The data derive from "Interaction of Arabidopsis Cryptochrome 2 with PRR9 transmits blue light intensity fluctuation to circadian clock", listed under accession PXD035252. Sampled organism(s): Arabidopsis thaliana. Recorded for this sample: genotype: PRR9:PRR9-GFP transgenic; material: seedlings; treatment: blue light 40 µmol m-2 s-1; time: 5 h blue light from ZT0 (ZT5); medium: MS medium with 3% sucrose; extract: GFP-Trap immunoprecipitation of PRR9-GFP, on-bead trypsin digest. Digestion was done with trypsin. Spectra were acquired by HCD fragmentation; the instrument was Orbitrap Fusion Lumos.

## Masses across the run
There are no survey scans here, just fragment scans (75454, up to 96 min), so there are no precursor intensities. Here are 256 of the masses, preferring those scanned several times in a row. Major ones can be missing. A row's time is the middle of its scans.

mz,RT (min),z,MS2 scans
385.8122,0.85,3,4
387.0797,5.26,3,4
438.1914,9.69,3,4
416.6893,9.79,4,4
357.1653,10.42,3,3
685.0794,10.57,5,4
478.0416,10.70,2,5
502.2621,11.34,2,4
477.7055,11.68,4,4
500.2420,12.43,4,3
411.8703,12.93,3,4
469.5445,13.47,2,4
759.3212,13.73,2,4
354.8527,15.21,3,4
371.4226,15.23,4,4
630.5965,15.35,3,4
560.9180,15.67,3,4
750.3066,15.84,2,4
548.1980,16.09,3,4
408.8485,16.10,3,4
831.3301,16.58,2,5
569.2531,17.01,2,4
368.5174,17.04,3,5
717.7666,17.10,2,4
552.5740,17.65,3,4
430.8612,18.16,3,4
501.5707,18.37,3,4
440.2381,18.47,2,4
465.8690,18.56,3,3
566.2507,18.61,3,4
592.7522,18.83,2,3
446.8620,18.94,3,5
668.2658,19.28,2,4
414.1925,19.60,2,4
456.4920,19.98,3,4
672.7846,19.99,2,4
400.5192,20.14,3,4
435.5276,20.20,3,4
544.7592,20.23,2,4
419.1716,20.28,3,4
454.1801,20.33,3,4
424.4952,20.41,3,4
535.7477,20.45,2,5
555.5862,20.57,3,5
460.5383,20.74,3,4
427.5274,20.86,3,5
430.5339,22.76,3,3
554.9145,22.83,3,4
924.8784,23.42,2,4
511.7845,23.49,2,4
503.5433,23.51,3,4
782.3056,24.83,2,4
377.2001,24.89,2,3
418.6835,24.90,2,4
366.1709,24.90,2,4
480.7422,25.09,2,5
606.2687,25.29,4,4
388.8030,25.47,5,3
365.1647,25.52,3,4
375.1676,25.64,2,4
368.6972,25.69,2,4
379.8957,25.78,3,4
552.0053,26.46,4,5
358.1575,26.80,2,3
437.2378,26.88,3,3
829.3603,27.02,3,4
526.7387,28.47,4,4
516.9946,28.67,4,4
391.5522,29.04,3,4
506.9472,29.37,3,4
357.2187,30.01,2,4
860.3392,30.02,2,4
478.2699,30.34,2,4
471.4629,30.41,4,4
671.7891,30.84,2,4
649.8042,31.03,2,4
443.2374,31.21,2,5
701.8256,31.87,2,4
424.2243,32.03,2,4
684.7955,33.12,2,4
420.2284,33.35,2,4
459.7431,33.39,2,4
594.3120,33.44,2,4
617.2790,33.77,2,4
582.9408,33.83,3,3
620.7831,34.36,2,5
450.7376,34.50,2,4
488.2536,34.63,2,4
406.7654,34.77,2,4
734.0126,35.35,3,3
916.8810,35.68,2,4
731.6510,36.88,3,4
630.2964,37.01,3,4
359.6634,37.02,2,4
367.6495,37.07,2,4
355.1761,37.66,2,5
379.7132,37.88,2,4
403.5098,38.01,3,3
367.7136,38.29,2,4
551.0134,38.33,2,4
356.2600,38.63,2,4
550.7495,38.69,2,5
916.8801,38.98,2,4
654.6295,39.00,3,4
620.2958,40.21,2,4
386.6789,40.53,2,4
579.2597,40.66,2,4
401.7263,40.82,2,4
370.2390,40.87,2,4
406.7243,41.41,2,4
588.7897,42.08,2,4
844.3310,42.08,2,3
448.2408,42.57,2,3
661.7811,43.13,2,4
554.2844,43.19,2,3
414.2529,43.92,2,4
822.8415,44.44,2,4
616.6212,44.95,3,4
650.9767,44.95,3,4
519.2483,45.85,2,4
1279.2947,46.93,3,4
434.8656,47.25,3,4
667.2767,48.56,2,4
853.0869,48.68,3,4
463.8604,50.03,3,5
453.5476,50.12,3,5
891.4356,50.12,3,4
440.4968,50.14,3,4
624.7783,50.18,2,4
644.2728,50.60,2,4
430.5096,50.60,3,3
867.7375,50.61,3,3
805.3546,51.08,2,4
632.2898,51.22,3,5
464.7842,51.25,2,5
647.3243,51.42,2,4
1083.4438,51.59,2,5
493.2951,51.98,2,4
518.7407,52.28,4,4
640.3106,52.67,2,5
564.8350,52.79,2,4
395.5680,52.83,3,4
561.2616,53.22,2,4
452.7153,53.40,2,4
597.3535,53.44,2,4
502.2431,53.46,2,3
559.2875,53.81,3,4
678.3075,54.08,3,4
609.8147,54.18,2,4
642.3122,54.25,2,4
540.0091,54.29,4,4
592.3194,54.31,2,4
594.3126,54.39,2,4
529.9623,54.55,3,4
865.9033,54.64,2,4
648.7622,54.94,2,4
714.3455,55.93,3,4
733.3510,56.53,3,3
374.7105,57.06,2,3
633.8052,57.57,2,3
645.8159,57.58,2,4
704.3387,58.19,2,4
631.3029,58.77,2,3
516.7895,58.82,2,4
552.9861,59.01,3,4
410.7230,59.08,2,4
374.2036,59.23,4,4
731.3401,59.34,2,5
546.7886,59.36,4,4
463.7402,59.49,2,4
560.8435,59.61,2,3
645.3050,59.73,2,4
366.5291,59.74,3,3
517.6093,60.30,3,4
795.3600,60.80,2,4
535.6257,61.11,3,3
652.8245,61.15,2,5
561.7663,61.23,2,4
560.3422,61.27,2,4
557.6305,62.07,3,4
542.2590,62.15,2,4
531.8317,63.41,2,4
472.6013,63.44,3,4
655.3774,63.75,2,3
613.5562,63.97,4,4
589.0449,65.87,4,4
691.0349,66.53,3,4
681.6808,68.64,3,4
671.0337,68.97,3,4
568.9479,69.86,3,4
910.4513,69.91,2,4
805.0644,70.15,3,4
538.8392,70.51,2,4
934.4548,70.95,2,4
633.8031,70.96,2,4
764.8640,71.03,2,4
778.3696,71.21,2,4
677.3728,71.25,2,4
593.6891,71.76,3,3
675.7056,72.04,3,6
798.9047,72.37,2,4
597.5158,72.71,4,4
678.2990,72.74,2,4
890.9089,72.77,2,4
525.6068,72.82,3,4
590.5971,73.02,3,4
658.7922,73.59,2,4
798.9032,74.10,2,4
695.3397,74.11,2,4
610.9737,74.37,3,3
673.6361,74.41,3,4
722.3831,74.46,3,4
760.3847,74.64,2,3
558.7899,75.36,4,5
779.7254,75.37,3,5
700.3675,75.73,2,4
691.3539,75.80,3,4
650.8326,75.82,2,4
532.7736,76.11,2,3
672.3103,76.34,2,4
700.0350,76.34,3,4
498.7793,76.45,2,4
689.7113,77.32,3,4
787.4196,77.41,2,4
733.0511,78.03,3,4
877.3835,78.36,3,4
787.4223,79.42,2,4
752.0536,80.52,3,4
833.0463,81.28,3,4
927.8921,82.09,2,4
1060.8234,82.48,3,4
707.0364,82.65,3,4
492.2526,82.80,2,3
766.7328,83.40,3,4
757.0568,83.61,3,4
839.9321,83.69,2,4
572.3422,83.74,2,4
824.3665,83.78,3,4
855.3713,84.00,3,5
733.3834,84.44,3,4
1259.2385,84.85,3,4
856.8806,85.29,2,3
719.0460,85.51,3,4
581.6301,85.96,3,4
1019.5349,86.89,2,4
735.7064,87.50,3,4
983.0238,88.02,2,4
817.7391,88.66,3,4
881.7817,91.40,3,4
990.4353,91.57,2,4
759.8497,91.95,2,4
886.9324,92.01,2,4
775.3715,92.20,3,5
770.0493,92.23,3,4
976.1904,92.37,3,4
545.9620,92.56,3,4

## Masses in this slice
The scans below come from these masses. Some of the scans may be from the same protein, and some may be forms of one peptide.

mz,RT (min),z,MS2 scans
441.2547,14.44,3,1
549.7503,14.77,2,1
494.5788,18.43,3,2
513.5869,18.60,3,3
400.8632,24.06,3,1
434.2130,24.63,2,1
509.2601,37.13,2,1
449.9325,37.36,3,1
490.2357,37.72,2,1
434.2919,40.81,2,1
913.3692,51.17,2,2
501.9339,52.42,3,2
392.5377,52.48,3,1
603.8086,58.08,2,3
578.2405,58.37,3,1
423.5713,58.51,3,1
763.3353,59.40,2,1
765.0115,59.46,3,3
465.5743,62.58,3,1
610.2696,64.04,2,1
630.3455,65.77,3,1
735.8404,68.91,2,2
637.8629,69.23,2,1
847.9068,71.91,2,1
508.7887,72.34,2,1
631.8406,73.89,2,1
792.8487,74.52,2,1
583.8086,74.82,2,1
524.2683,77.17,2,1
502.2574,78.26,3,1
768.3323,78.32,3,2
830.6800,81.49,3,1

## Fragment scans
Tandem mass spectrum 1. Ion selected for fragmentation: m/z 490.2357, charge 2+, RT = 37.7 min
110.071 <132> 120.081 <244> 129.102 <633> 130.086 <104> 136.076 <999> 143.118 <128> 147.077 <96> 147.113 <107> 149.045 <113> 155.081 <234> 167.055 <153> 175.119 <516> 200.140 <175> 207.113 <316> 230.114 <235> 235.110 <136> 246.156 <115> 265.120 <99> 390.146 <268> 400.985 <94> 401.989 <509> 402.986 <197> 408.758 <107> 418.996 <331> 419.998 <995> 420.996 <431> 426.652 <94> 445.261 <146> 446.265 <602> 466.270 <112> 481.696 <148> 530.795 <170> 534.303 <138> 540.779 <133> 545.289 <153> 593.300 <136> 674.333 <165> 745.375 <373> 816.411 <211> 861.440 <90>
Best candidate: YAAELC[+57.0215]PR
Estimated confidence: 99%
Fragment annotation: 136.08 imm(Y) | 175.12 y1 | 207.11 a2 | 235.11 b2 | 545.29 y4 | 674.33 y5 | 745.38 y6 | 816.41 y7

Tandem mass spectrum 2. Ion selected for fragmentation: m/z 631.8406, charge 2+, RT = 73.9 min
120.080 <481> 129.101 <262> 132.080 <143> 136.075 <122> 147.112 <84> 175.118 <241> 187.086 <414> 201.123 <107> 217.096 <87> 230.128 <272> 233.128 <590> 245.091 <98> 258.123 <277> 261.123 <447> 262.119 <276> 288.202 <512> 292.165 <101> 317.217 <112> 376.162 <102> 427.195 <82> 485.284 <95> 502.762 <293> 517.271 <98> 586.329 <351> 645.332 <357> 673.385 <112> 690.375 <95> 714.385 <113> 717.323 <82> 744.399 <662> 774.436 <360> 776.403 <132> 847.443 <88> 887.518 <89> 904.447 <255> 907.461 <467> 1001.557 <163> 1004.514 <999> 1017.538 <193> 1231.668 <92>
Best candidate: FNNLTDLQGLK
Estimated confidence: 99%
Fragment annotation: 120.08 imm(F) | 129.10 y1-H2O | 147.11 y1 | 245.09 b2-NH3 | 262.12 b2 | 317.22 y3 | 376.16 b3 | 673.39 y6 | 774.44 y7 | 887.52 y8 | 1001.56 y9
Another precursor seems to contribute: AWPYVQNDLR, charge 2, m/z 631.32; its peaks: 175.12 y1 | 258.12 b2 | 288.20 y2 | 517.27 y4 | 645.33 y5 | 744.40 y6 | 907.46 y7 | 1004.51 y8

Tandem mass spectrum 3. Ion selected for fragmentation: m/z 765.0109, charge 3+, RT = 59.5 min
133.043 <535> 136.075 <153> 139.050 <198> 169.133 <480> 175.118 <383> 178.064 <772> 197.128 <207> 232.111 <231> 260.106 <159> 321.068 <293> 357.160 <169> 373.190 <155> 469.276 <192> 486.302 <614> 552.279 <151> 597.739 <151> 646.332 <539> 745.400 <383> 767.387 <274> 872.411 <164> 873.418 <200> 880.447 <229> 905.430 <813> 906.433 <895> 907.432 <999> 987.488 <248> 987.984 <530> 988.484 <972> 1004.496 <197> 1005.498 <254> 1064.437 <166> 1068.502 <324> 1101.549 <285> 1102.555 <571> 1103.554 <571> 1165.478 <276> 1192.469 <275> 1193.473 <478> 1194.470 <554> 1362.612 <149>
Best candidate: C[+57.0215]C[+57.0215]SELRQEEPVC[+57.0215]VC[+57.0215]PTLR
Estimated confidence: 90%
Fragment annotation: 133.04 a1 | 175.12 y1 | 321.07 b2 | 357.16 internal-PVC[+57.0215] | 469.28 y4-NH3 | 486.30 y4 | 646.33 y5 | 745.40 y6 | 905.43 y7 | 906.43 y7 isotope | 907.43 y7 2nd isotope | 1004.50 y8 | 1101.55 y9 | 1192.47 b9

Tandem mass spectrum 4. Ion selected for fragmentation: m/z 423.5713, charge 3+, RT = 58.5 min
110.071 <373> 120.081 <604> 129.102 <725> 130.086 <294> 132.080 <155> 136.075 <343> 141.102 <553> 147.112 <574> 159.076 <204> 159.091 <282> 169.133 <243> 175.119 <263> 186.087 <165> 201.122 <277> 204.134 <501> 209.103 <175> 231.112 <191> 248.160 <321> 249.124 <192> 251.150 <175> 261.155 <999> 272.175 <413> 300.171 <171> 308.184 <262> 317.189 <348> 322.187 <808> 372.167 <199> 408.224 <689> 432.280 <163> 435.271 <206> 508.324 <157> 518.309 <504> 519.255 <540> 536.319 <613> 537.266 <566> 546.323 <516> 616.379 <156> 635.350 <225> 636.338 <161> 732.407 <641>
Best candidate: LAHITPVEFGGK
Estimated confidence: 99%
Fragment annotation: 110.07 imm(H) | 120.08 imm(F) | 129.10 y1-H2O | 130.09 y1-NH3 | 147.11 y1 | 204.13 y2 | 209.10 internal-AH | 251.15 internal-HI | 261.16 y3 | 308.18 b6-H2O++ | 317.19 b6++ | 322.19 b3 | 408.22 y4 | 435.27 b4 | 508.32 a5 | 518.31 b5-H2O | 519.26 y5-H2O | 536.32 b5 | 537.27 y5 | 636.34 y6

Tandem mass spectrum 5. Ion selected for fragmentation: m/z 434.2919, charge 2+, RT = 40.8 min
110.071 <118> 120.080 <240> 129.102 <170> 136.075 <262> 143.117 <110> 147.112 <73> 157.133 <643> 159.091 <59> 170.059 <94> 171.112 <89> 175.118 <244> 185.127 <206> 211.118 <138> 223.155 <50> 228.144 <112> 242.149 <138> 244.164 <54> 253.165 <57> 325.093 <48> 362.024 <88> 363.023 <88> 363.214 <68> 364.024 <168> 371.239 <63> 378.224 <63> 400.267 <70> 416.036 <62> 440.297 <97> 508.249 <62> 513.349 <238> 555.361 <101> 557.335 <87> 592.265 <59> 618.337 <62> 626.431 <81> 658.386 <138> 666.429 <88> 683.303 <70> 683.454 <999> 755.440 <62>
Best candidate: ALGLIRPK
Estimated confidence: 99%
Fragment annotation: 129.10 y1-H2O | 143.12 internal-LG-CO | 147.11 y1 | 157.13 a2 | 171.11 internal-LG | 185.13 b2 | 242.15 b3 | 244.16 y2 | 400.27 y3 | 440.30 internal-GLIR | 513.35 y4 | 626.43 y5 | 666.43 y6-NH3 | 683.45 y6

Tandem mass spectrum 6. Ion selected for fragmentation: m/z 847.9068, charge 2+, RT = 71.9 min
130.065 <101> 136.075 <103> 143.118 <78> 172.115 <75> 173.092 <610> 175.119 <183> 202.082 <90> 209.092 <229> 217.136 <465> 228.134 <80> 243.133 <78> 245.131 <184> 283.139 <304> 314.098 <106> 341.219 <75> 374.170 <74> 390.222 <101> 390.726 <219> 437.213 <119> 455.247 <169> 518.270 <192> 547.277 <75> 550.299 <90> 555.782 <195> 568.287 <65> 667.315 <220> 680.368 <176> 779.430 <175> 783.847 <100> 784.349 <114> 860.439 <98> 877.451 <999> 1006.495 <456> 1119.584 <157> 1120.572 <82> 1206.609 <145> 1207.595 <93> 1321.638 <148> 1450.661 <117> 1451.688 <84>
Best candidate: MLEDSIEPIGYSANR
Estimated confidence: 99%
Fragment annotation: 136.08 imm(Y) | 175.12 y1 | 217.14 a2 | 243.13 internal-LE | 245.13 b2 | 374.17 b3 | 667.32 y6 | 877.45 y8 | 1006.50 y9 | 1119.58 y10 | 1206.61 y11 | 1321.64 y12

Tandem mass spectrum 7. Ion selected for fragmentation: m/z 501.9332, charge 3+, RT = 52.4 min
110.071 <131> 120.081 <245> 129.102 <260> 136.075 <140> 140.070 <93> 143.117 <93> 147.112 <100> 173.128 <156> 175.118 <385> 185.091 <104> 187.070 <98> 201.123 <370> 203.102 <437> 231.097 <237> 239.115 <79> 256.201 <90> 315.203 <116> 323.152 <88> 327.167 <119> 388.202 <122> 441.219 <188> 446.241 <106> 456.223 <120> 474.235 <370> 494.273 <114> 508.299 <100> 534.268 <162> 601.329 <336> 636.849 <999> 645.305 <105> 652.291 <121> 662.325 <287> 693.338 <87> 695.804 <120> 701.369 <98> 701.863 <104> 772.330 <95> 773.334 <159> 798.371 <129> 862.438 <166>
Best candidate: TEAGEETLVEIRR at M+1
Estimated confidence: 90%
Fragment annotation: 175.12 y1 | 203.10 a2 | 231.10 b2 | 508.30 y8++ | 601.33 y10++ | 636.85 y11++ | 701.37 y12++

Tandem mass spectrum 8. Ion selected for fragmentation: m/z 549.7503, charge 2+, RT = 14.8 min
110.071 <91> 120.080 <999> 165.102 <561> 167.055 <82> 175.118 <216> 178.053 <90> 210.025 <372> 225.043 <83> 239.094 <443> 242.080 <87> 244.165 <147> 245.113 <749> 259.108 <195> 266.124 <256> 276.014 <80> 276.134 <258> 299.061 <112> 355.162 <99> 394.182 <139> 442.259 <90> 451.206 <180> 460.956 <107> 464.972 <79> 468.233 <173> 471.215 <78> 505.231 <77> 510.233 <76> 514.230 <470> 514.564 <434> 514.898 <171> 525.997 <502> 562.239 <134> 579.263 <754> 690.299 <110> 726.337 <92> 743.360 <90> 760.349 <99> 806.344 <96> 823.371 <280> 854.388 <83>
Best candidate: FQGQQHQPE
Estimated confidence: 98%
Fragment annotation: 110.07 imm(H) | 120.08 imm(F) | 245.11 y2 | 259.11 b2-NH3 | 276.13 b2 | 355.16 y3-H2O | 394.18 internal-QQH | 451.21 internal-GQQH | 510.23 y4 | 726.34 b6 | 806.34 y7-NH3 | 823.37 y7 | 854.39 b7

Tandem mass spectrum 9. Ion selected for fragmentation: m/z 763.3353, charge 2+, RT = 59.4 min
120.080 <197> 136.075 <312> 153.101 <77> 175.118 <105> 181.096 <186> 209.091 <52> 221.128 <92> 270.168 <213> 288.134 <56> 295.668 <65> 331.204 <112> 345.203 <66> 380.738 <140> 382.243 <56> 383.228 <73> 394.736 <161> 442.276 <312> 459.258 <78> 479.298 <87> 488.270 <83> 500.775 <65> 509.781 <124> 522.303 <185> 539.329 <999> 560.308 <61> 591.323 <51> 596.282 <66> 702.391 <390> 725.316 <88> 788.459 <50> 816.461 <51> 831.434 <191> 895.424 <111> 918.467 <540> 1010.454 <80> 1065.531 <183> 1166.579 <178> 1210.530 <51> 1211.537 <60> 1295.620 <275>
Best candidate: EWAEDGIEGSGGYR
Estimated confidence: 90%
Fragment annotation: 136.08 imm(Y) | 175.12 y1 | 288.13 a2 | 596.28 y6 | 725.32 y7 | 895.42 y9 | 1010.45 y10 | 1210.53 y12 | 1211.54 y12 isotope

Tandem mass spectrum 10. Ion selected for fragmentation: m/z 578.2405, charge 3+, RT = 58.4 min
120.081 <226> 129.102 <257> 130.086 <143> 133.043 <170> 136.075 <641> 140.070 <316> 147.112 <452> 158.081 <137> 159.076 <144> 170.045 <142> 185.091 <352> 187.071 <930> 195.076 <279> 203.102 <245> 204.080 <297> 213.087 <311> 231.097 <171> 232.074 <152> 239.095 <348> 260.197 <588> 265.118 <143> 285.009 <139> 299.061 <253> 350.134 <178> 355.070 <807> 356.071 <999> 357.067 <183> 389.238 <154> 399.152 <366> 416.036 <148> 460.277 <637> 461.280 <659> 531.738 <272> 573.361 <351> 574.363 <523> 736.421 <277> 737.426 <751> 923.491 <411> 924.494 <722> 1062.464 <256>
Best candidate: C[+57.0215]AEYFPC[+57.0215]STHFEGK
Estimated confidence: 60%
Fragment annotation: 120.08 imm(F) | 129.10 y1-H2O | 130.09 y1-NH3 | 133.04 a1 | 136.08 imm(Y) | 147.11 y1 | 204.08 a2 | 232.07 b2 | 531.74 y9++ | 1062.46 y9
Another precursor seems to contribute: ETGEYIAELK, charge 2, m/z 576.79; its peaks: 231.10 b2 | 260.20 y2 | 389.24 y3 | 460.28 y4 | 573.36 y5 | 736.42 y6

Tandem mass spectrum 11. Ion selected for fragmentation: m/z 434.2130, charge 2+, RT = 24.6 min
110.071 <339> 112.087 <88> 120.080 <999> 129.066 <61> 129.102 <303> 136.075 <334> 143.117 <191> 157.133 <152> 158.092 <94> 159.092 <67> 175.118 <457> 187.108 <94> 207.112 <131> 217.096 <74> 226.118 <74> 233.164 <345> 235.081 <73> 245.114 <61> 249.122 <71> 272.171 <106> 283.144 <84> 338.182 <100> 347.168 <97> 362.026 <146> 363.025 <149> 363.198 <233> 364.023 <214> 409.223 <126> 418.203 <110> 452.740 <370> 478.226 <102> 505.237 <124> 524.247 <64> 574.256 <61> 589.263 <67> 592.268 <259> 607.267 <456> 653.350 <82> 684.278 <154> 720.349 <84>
Best candidate: FIEDSTR
Estimated confidence: 99%
Fragment annotation: 112.09 imm(R-NH3) | 120.08 imm(F) | 158.09 y1-NH3 | 175.12 y1 | 233.16 a2 | 363.20 y3 | 478.23 y4 | 505.24 b4 | 574.26 b5-H2O | 589.26 y5-H2O | 592.27 b5 | 607.27 y5 | 720.35 y6

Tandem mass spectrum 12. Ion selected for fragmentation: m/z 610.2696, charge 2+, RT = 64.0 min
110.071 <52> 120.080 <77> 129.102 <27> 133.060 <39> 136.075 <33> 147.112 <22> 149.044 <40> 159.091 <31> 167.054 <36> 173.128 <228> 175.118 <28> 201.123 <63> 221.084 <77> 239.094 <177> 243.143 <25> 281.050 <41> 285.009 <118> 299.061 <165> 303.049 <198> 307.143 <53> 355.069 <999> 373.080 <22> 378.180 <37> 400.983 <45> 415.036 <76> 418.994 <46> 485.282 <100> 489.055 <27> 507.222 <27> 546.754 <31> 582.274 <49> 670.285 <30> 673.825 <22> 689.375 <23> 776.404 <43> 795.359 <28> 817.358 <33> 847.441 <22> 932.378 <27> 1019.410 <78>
Best candidate: SLSDFYEAC[+57.0215]K
Estimated confidence: 99%
Fragment annotation: 120.08 imm(F) | 129.10 y1-H2O | 136.08 imm(Y) | 147.11 y1 | 173.13 a2 | 201.12 b2 | 307.14 y2 | 378.18 y3 | 507.22 y4 | 670.29 y5 | 817.36 y6 | 932.38 y7 | 1019.41 y8

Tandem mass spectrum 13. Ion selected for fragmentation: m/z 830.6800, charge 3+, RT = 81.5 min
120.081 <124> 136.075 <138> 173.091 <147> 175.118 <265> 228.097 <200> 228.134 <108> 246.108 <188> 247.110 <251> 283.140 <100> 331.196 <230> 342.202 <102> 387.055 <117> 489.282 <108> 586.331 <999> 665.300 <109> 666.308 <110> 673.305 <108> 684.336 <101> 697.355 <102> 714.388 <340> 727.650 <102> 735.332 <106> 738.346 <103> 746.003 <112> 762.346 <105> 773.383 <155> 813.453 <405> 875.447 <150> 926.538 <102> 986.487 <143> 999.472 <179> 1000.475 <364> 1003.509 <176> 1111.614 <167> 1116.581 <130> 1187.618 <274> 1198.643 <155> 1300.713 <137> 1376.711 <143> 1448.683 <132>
Best candidate: no reliable match

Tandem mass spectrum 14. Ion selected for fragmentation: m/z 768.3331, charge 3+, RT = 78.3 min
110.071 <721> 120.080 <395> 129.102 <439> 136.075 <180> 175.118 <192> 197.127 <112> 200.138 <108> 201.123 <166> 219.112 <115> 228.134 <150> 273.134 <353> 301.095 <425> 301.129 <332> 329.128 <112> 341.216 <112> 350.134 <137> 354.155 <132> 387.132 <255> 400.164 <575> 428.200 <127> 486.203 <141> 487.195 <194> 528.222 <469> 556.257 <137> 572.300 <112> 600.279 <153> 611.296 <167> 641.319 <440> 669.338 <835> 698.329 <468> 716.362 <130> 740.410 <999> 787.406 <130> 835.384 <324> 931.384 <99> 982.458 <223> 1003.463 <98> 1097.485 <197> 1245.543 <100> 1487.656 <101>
Best candidate: HYADISEDQFDFHSYC[+57.0215]LR
Estimated confidence: 99%
Fragment annotation: 110.07 imm(H) | 120.08 imm(F) | 136.08 imm(Y) | 175.12 y1 | 273.13 a2 | 301.13 b2 | 350.13 internal-YAD | 354.16 b3-H2O | 400.16 internal-DFH | 487.20 b4 | 600.28 b5 | 611.30 y4 | 698.33 y5 | 835.38 y6 | 931.38 b8 | 982.46 y7 | 1097.49 y8 | 1487.66 y11

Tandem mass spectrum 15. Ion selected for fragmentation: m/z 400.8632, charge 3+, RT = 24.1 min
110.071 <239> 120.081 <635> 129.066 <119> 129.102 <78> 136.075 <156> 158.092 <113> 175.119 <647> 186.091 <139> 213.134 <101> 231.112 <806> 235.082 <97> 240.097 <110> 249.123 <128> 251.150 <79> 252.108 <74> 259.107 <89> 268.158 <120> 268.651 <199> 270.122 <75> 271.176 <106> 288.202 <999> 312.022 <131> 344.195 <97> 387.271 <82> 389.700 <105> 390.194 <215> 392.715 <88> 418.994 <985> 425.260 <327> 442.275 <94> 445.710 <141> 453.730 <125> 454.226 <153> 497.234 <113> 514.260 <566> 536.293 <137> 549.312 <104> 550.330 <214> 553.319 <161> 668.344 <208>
Best candidate: EFQQDQHLR
Estimated confidence: 99%
Fragment annotation: 110.07 imm(H) | 120.08 imm(F) | 158.09 y1-NH3 | 175.12 y1 | 213.13 y3++ | 249.12 a2 | 251.15 internal-HL | 259.11 b2-H2O | 268.65 y4-NH3++ | 271.18 y2-NH3 | 288.20 y2 | 389.70 y6-H2O++ | 390.19 y6-NH3++ | 425.26 y3 | 453.73 y7-H2O++ | 454.23 y7-NH3++ | 536.29 y4-NH3 | 553.32 y4 | 668.34 y5

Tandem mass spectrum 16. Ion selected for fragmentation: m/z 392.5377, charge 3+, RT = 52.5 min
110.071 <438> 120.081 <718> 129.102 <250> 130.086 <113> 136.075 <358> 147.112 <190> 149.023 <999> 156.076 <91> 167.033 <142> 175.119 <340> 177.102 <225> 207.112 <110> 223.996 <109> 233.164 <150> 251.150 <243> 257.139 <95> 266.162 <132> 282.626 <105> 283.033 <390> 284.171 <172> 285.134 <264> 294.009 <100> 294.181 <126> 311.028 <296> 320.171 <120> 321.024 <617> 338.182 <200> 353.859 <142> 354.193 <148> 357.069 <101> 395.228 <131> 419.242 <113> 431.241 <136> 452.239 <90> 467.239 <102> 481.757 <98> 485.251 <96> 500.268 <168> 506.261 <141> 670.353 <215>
Best candidate: LHSFPYFHK
Estimated confidence: 99%
Fragment annotation: 110.07 imm(H) | 120.08 imm(F) | 129.10 y1-H2O | 130.09 y1-NH3 | 136.08 imm(Y) | 147.11 y1 | 251.15 b2 | 266.16 y2-H2O | 284.17 y2 | 320.17 b3-H2O | 338.18 b3 | 431.24 y3 | 467.24 b4-H2O | 485.25 b4

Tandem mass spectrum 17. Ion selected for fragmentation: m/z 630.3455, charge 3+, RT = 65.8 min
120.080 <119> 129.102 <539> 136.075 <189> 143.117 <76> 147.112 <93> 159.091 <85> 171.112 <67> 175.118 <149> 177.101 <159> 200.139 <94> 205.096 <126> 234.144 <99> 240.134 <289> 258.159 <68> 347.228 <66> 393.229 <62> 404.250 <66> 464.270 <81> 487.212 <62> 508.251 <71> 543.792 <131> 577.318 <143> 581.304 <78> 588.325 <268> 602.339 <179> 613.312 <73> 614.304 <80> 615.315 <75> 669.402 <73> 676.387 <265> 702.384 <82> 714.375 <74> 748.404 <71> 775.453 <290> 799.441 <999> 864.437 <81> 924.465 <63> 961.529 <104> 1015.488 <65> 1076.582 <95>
Best candidate: KNEDKVVDSVVVTELSK
Estimated confidence: 99%
Fragment annotation: 129.10 y1-H2O | 147.11 y1 | 234.14 y2 | 347.23 y3 | 487.21 b4 | 508.25 b9++ | 577.32 y5 | 588.33 y11++ | 615.32 b5 | 676.39 y6 | 714.38 b6 | 775.45 y7 | 1076.58 y10

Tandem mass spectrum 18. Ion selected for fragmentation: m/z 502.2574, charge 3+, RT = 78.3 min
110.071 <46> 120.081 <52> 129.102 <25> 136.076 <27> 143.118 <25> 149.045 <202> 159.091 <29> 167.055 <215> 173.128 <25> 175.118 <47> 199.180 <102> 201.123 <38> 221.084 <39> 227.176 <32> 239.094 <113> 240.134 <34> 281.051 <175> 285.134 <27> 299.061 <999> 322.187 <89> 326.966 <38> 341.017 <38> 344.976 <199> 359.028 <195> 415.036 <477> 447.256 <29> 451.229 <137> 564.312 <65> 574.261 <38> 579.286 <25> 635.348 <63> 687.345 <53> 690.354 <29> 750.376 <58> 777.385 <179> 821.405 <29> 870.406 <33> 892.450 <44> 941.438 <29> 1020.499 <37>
Best candidate: LSFHQAADAIEFR
Estimated confidence: 99%
Fragment annotation: 110.07 imm(H) | 120.08 imm(F) | 173.13 a2 | 175.12 y1 | 201.12 b2 | 322.19 y2 | 451.23 y3 | 564.31 y4 | 579.29 y10++ | 635.35 y5 | 750.38 y6 | 821.41 y7 | 870.41 b8 | 892.45 y8 | 941.44 b9 | 1020.50 y9

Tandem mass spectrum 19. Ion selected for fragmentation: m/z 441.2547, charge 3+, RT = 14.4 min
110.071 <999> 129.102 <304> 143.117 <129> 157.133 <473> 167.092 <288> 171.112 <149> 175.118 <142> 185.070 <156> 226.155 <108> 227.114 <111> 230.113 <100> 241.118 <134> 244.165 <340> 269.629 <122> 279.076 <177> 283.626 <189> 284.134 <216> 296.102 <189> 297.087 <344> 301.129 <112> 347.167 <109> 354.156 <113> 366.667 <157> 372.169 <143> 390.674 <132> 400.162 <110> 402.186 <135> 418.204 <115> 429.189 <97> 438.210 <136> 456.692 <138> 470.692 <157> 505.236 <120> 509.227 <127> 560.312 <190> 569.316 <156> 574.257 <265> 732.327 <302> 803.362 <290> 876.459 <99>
Best candidate: ALEELHKKEPK
Estimated confidence: 60%
Fragment annotation: 110.07 imm(H) | 129.10 y1-H2O | 157.13 a2 | 226.16 y2-H2O | 244.17 y2 | 560.31 y9-H2O++ | 569.32 y9++

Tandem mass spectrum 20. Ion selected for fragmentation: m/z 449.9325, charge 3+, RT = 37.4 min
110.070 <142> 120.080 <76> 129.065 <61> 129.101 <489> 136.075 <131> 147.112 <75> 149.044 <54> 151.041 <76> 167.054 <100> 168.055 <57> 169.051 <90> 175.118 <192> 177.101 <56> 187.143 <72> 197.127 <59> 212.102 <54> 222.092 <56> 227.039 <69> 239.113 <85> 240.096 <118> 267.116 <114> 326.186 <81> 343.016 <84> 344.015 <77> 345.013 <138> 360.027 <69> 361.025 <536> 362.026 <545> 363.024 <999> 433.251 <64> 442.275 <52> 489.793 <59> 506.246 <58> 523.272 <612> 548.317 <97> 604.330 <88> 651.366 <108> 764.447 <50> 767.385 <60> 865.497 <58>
Best candidate: QQLLTLKPNHR
Estimated confidence: 99%
Fragment annotation: 110.07 imm(H) | 175.12 y1 | 239.11 b2-H2O | 240.10 b2-NH3 | 326.19 y5++ | 433.25 y7++ | 489.79 y8++ | 506.25 y4-NH3 | 523.27 y4 | 651.37 y5 | 764.45 y6 | 865.50 y7

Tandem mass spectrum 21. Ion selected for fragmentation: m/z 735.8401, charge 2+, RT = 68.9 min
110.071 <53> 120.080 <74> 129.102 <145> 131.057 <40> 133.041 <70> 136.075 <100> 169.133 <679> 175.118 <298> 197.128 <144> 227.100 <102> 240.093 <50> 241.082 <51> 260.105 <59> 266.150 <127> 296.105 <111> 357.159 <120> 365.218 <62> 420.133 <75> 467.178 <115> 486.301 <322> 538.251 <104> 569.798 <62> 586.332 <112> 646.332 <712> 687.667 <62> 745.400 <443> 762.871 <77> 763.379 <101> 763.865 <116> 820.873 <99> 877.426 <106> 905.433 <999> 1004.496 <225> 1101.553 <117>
Against scan 3, the neutral mass is about 822.35 Da lighter. Shared peaks include scan 3's y1, y4, y5, y6, y7, y8 and y9.
Best candidate: [-17.0265]-QEEPVC[+57.0215]VC[+57.0215]PTLR
Estimated confidence: 99%
Fragment annotation: 133.04 imm(C(cam)) | 169.13 internal-PV-CO | 175.12 y1 | 197.13 internal-PV | 227.10 internal-EP | 241.08 b2 | 260.11 internal-VC[+57.0215] | 357.16 internal-PVC[+57.0215] | 420.13 internal-C[+57.0215]VC[+57.0215] | 467.18 b4 | 486.30 y4 | 646.33 y5 | 745.40 y6 | 905.43 y7 | 1004.50 y8 | 1101.55 y9

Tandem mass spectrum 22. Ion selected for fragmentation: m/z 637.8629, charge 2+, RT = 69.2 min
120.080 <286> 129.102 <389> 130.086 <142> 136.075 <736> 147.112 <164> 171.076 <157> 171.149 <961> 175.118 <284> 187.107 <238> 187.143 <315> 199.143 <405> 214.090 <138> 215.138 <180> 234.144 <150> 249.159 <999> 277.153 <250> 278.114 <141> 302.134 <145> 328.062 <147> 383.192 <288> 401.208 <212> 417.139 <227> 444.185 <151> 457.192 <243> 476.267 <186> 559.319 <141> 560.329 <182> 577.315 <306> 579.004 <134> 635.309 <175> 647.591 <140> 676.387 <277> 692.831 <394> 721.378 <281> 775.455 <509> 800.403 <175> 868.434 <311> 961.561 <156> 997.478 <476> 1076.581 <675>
Relative to scan 17, the neutral mass is about 614.30 Da lighter. The peaks in common include that scan's y1, y2, y5, y6, y7 and y10.
Best candidate: VVDSVVVTELSK
Estimated confidence: 99%
Fragment annotation: 129.10 y1-H2O | 130.09 y1-NH3 | 147.11 y1 | 171.15 a2 | 199.14 b2 | 234.14 y2 | 302.13 internal-VDS | 383.19 b4-H2O | 401.21 b4 | 476.27 y4 | 577.32 y5 | 676.39 y6 | 775.46 y7 | 961.56 y9 | 1076.58 y10

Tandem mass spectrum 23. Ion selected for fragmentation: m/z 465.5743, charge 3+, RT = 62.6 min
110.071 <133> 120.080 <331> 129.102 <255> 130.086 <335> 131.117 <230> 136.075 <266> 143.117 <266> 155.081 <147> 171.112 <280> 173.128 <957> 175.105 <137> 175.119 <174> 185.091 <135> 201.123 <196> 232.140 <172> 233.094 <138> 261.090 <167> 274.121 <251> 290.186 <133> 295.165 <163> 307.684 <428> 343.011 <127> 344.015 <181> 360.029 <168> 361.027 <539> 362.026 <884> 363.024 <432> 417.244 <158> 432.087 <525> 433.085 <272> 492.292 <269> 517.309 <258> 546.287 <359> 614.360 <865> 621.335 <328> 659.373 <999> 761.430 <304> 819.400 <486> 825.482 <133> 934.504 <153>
Best candidate: SLMEANKEFLGR
Estimated confidence: 99%
Fragment annotation: 120.08 imm(F) | 173.13 a2 | 175.12 y1 | 201.12 b2 | 232.14 y2 | 492.29 y4 | 621.34 y5 | 934.50 y8

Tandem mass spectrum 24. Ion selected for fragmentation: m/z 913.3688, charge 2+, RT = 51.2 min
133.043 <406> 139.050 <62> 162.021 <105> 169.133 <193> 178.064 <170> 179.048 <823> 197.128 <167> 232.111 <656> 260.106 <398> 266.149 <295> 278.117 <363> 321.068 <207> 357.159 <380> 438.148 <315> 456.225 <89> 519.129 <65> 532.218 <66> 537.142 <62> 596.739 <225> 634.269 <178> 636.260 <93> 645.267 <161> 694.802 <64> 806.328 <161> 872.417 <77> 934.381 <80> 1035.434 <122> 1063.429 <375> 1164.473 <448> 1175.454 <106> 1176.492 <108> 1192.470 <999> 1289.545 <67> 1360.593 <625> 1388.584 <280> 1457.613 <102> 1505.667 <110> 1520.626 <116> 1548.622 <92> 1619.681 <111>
Against scan 3, the neutral mass is about 467.29 Da lighter. The peaks in common include that scan's b2 and b9. Moved by the same mass: that scan's y5 to 179.05 (y1 here), y6 to 278.12 (y2 here), y7 to 438.15 (y3 here), y9 to 634.27 (y5 here).
Best candidate: C[+57.0215]C[+57.0215]SELRQEEPVC[+57.0215]VC[+57.0215]
Estimated confidence: 99%
Fragment annotation: 133.04 a1 | 169.13 internal-PV-CO | 179.05 y1 | 197.13 internal-PV | 260.11 y2-H2O | 278.12 y2 | 321.07 b2 | 357.16 internal-PVC[+57.0215] | 438.15 y3 | 456.23 internal-PVC[+57.0215]V | 519.13 b4-H2O | 532.22 b8++ | 537.14 b4 | 596.74 b9++ | 634.27 y5 | 636.26 b10-H2O++ | 645.27 b10++ | 694.80 b11++ | 806.33 b6 | 934.38 b7 | 1035.43 a8 | 1063.43 b8 | 1164.47 a9 | 1175.45 b9-NH3 | 1192.47 b9 | 1360.59 a11 | 1388.58 b11 | 1505.67 y12 | 1520.63 a12 | 1548.62 b12

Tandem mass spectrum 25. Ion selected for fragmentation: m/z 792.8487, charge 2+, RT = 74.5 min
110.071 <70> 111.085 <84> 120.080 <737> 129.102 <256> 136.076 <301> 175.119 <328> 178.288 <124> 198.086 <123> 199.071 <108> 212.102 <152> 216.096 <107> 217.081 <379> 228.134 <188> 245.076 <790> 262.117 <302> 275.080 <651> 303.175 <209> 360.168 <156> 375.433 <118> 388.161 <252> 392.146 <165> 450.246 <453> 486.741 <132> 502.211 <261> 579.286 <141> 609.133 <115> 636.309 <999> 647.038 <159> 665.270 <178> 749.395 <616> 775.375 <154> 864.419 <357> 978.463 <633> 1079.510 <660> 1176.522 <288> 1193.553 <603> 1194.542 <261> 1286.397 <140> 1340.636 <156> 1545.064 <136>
Best candidate: DEFNTNDLGEFQR
Estimated confidence: 99%
Fragment annotation: 120.08 imm(F) | 175.12 y1 | 198.09 internal-NT-H2O | 216.10 internal-NT | 217.08 a2 | 245.08 b2 | 262.12 internal-FN | 303.18 y2 | 392.15 b3 | 450.25 y3 | 579.29 y4 | 636.31 y5 | 749.40 y6 | 864.42 y7 | 978.46 y8 | 1079.51 y9 | 1176.52 y10-NH3 | 1193.55 y10

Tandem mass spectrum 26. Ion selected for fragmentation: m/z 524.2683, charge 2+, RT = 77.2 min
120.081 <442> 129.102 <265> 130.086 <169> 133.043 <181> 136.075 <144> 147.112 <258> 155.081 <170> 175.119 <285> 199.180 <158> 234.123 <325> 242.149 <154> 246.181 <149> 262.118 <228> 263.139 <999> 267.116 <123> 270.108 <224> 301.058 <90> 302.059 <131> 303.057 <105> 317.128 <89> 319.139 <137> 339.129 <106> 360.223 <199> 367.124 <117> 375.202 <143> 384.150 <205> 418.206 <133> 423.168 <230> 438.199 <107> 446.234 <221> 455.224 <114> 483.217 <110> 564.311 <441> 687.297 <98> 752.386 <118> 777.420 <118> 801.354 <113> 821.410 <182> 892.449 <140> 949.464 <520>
Best candidate: IQQVGVC[+57.0215]PF
Estimated confidence: 40%
Fragment annotation: 120.08 imm(F) | 133.04 imm(C(cam)) | 242.15 b2 | 263.14 y2 | 317.13 internal-GVC[+57.0215] | 423.17 y3

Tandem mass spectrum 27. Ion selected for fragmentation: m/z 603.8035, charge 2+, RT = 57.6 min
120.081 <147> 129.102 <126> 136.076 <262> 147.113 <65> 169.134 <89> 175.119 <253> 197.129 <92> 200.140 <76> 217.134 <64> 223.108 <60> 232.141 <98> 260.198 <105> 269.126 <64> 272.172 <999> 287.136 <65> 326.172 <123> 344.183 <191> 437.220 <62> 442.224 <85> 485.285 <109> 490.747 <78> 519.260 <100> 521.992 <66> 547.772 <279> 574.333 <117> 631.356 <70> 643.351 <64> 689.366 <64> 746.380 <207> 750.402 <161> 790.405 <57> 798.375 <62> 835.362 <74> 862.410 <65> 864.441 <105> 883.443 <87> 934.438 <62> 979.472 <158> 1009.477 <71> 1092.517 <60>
Best candidate: VPFGYSPADPR at M+1
Estimated confidence: 60%
Fragment annotation: 120.08 imm(F) | 136.08 imm(Y) | 169.13 a2 | 175.12 y1 | 197.13 b2 | 272.17 y2 | 862.41 y8 | 934.44 b9 | 1009.48 y9

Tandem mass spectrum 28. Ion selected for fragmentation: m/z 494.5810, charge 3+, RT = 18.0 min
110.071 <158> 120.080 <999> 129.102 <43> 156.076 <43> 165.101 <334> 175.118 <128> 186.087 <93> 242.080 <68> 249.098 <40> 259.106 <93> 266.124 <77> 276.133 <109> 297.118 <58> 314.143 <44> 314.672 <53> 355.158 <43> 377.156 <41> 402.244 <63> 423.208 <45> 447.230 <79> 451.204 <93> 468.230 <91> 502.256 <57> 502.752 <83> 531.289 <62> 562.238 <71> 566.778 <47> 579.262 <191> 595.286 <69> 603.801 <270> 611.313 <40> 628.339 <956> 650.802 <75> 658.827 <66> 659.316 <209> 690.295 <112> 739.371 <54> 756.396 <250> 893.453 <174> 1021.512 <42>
Compared with scan 8, this peptide measures about 383.24 Da heavier. The peaks in common include scan 8's b2. Shifted by that mass: that scan's y2 to 628.34 (y5 here), y4 to 893.45 (y7 here).
Best candidate: FQGQQHQPEQVR
Estimated confidence: 99%
Fragment annotation: 110.07 imm(H) | 120.08 imm(F) | 175.12 y1 | 186.09 internal-QG | 259.11 b2-NH3 | 266.12 internal-QH | 276.13 b2 | 314.14 internal-QGQ | 314.67 y5++ | 355.16 b6-NH3++ | 402.24 y3 | 447.23 y7++ | 451.20 internal-GQQH | 502.26 y8-H2O++ | 502.75 y8-NH3++ | 531.29 y4 | 566.78 y9-NH3++ | 595.29 y10-NH3++ | 603.80 y10++ | 611.31 y5-NH3 | 628.34 y5 | 658.83 y11-H2O++ | 659.32 y11-NH3++ | 739.37 y6-NH3 | 756.40 y6 | 893.45 y7 | 1021.51 y8

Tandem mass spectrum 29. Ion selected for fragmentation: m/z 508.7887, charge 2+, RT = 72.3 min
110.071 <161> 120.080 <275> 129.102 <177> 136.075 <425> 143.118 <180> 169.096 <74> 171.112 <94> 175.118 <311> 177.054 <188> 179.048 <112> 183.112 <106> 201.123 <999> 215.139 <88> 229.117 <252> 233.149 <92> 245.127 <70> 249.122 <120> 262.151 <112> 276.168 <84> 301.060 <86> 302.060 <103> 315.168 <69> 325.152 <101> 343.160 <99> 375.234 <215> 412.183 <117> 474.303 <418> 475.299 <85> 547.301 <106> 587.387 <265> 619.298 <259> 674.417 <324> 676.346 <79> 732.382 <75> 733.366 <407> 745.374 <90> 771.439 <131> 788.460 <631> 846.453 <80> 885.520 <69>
Best candidate: DLNSLVLSR
Estimated confidence: 99%
Fragment annotation: 175.12 y1 | 201.12 a2 | 229.12 b2 | 262.15 y2 | 315.17 a3 | 325.15 b3-H2O | 343.16 b3 | 375.23 y3 | 412.18 b4-H2O | 474.30 y4 | 587.39 y5 | 674.42 y6 | 771.44 y7-NH3 | 788.46 y7
Another precursor seems to contribute: GLIGEVIC[+57.0215]R, charge 2, m/z 508.78; its peaks: 171.11 b2 | 547.30 y4 | 676.35 y5 | 733.37 y6 | 846.45 y7

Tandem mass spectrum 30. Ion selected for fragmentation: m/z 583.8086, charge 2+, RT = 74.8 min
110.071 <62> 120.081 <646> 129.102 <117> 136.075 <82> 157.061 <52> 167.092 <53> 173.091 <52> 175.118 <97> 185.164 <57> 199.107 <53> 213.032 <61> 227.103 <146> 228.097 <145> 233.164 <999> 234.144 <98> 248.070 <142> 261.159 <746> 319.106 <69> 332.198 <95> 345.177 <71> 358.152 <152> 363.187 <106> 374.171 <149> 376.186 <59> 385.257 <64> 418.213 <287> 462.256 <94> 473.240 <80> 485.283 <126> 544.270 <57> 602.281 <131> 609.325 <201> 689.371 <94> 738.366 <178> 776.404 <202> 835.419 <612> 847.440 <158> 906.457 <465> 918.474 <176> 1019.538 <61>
Best candidate: FLAPEFVESK
Estimated confidence: 99%
Fragment annotation: 120.08 imm(F) | 129.10 y1-H2O | 199.11 internal-PE-CO | 227.10 internal-PE | 233.16 a2 | 234.14 y2 | 261.16 b2 | 332.20 b3 | 345.18 y3-H2O | 363.19 y3 | 374.17 internal-PEF | 376.19 internal-EFV | 418.21 y7++ | 462.26 y4 | 473.24 internal-PEFV | 602.28 internal-PEFVE | 609.33 y5 | 738.37 y6 | 835.42 y7 | 906.46 y8 | 1019.54 y9

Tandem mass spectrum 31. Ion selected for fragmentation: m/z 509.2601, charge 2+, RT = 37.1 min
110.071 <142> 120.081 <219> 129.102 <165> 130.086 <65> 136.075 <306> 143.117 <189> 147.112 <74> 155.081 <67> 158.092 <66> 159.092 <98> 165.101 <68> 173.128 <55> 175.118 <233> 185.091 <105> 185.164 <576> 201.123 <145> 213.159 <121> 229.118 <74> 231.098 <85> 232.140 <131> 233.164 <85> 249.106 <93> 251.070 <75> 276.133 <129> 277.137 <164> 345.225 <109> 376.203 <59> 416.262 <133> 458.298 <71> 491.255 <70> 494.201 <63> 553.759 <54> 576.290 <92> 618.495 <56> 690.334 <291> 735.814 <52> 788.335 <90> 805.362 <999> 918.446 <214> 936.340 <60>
Best candidate: VLDNC[+57.0215]ALGR
Estimated confidence: 99%
Fragment annotation: 158.09 y1-NH3 | 175.12 y1 | 185.16 a2 | 201.12 internal-LD-CO | 213.16 b2 | 229.12 internal-LD | 232.14 y2 | 345.23 y3 | 416.26 y4 | 576.29 y5 | 690.33 y6 | 788.34 y7-NH3 | 805.36 y7 | 918.45 y8

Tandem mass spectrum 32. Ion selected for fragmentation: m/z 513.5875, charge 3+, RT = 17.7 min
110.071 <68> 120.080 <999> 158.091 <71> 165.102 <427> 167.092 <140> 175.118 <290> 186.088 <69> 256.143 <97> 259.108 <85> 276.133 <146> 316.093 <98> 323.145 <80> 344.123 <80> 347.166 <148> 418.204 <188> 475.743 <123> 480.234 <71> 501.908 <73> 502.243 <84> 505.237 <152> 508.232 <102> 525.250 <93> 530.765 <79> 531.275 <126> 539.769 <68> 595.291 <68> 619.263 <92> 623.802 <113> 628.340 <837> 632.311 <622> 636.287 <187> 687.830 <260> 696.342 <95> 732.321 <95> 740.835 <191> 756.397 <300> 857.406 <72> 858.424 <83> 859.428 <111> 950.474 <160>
Relative to scan 28, this peptide measures about 57.02 Da heavier. The peaks in common include scan 28's b2, y1, y5 and y6. Moved by the same mass, divided by the ion's charge: that scan's y7 to 950.47, y7++ to 475.74, y10++ to 632.31.
Best candidate: FQGQQH[+57.0215]QPEQVR
Estimated confidence: 90%
Fragment annotation: 110.07 imm(H) | 120.08 imm(F) | 158.09 y1-NH3 | 175.12 y1 | 186.09 internal-QG | 259.11 b2-NH3 | 276.13 b2 | 323.15 internal-QH[+57.0215] | 475.74 y7++ | 530.77 y8-H2O++ | 539.77 y8++ | 595.29 y9-NH3++ | 623.80 y10-NH3++ | 628.34 y5 | 632.31 y10++ | 687.83 y11-NH3++ | 696.34 y11++ | 756.40 y6 | 950.47 y7

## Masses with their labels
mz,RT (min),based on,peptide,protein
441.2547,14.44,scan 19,ALEELHKKEPK (uncertain),"NAA15, if the peptide is right"
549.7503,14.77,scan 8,FQGQQHQPE,AT2S4
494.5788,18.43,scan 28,FQGQQHQPEQVR,AT2S4
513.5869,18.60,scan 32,FQGQQH[+57.0215]QPEQVR,AT2S4
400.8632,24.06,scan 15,EFQQDQHLR,AT2S4
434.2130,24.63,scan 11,FIEDSTR,Uncharacterized protein F14F8_60 (Q9LFV8)
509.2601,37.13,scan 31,VLDNC[+57.0215]ALGR,Uncharacterized protein F14F8_60 (Q9LFV8)
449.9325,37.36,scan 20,QQLLTLKPNHR,NAA15
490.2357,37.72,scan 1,YAAELC[+57.0215]PR,Uncharacterized protein F14F8_60 (Q9LFV8)
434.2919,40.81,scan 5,ALGLIRPK,ATG101
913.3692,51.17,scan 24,C[+57.0215]C[+57.0215]SELRQEEPVC[+57.0215]VC[+57.0215],AT2S4 (or a close relative)
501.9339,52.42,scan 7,TEAGEETLVEIRR at M+1,-
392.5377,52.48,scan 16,LHSFPYFHK,NAA15
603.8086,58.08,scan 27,VPFGYSPADPR at M+1 (uncertain),"Uncharacterized protein F14F8_60 (Q9LFV8), if the peptide is right"
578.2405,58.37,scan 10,C[+57.0215]AEYFPC[+57.0215]STHFEGK (uncertain),"NAA15, if the peptide is right"
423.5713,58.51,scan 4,LAHITPVEFGGK,Uncharacterized protein F14F8_60 (Q9LFV8)
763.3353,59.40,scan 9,EWAEDGIEGSGGYR,Uncharacterized protein F14F8_60 (Q9LFV8)
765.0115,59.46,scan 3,C[+57.0215]C[+57.0215]SELRQEEPVC[+57.0215]VC[+57.0215]PTLR,AT2S4 (or a close relative)
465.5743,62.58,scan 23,SLMEANKEFLGR,NAA15
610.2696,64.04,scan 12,SLSDFYEAC[+57.0215]K,At2g01600
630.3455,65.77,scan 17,KNEDKVVDSVVVTELSK,NEET
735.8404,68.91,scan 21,[-17.0265]-QEEPVC[+57.0215]VC[+57.0215]PTLR,AT2S4 (or a close relative)
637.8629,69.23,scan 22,VVDSVVVTELSK,NEET
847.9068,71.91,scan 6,MLEDSIEPIGYSANR,Uncharacterized protein F14F8_60 (Q9LFV8)
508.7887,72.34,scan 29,DLNSLVLSR,Leucine-rich repeat (LRR) family protein (A0A5S9Y680)
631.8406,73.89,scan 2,FNNLTDLQGLK,Leucine-rich repeat (LRR) family protein (A0A5S9Y680)
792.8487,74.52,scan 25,DEFNTNDLGEFQR,Uncharacterized protein F14F8_60 (Q9LFV8)
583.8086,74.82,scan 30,FLAPEFVESK,Uncharacterized protein F14F8_60 (Q9LFV8)
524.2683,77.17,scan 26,IQQVGVC[+57.0215]PF (only a guess),"AT2S4, if the peptide is right"
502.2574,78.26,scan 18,LSFHQAADAIEFR,Uncharacterized protein F14F8_60 (Q9LFV8)
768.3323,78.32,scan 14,HYADISEDQFDFHSYC[+57.0215]LR,NAA15
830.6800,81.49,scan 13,unknown,-

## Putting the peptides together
- Scans 1, 4, 6, 9, 11, 18, 25, 30 and 31: 9 peptides of Uncharacterized protein F14F8_60 (F14F8_60, Q9LFV8). These scans cover residues 624-636, 756-763, 776-787, 926-932, 958-967, 1205-1218, 1390-1404, 1827-1839 and 2139-2147 of its 2163 residues. Scan 27 may belong here too.
- Scans 2 and 29: 2 peptides of Leucine-rich repeat (LRR) family protein (At5g22320, A0A5S9Y680). These scans cover residues 50-60 and 130-138 of its 452 residues.
- Scans 3, 8, 15, 21, 24, 28 and 32: 6 peptides of 2S seed storage protein 4 (AT2S4, P15460). These scans cover residues 48-56, 98-115 and 123-134 of its 166 residues. 3 of the peptides could also come from a close relative. Scan 26 may belong here too.
- Scans 14, 16, 20 and 23: 4 peptides of N-terminal acetyltransferase A complex auxiliary subunit NAA15 (NAA15, Q8VZM1). These scans cover residues 135-145, 519-536, 553-561 and 747-758 of its 897 residues. Scans 10 and 19 may belong here too.
- Scans 17 and 22: 2 peptides of CDGSH iron-sulfur domain-containing protein NEET (NEET, Q9FLI7). These scans cover residues 52-68 of its 108 residues.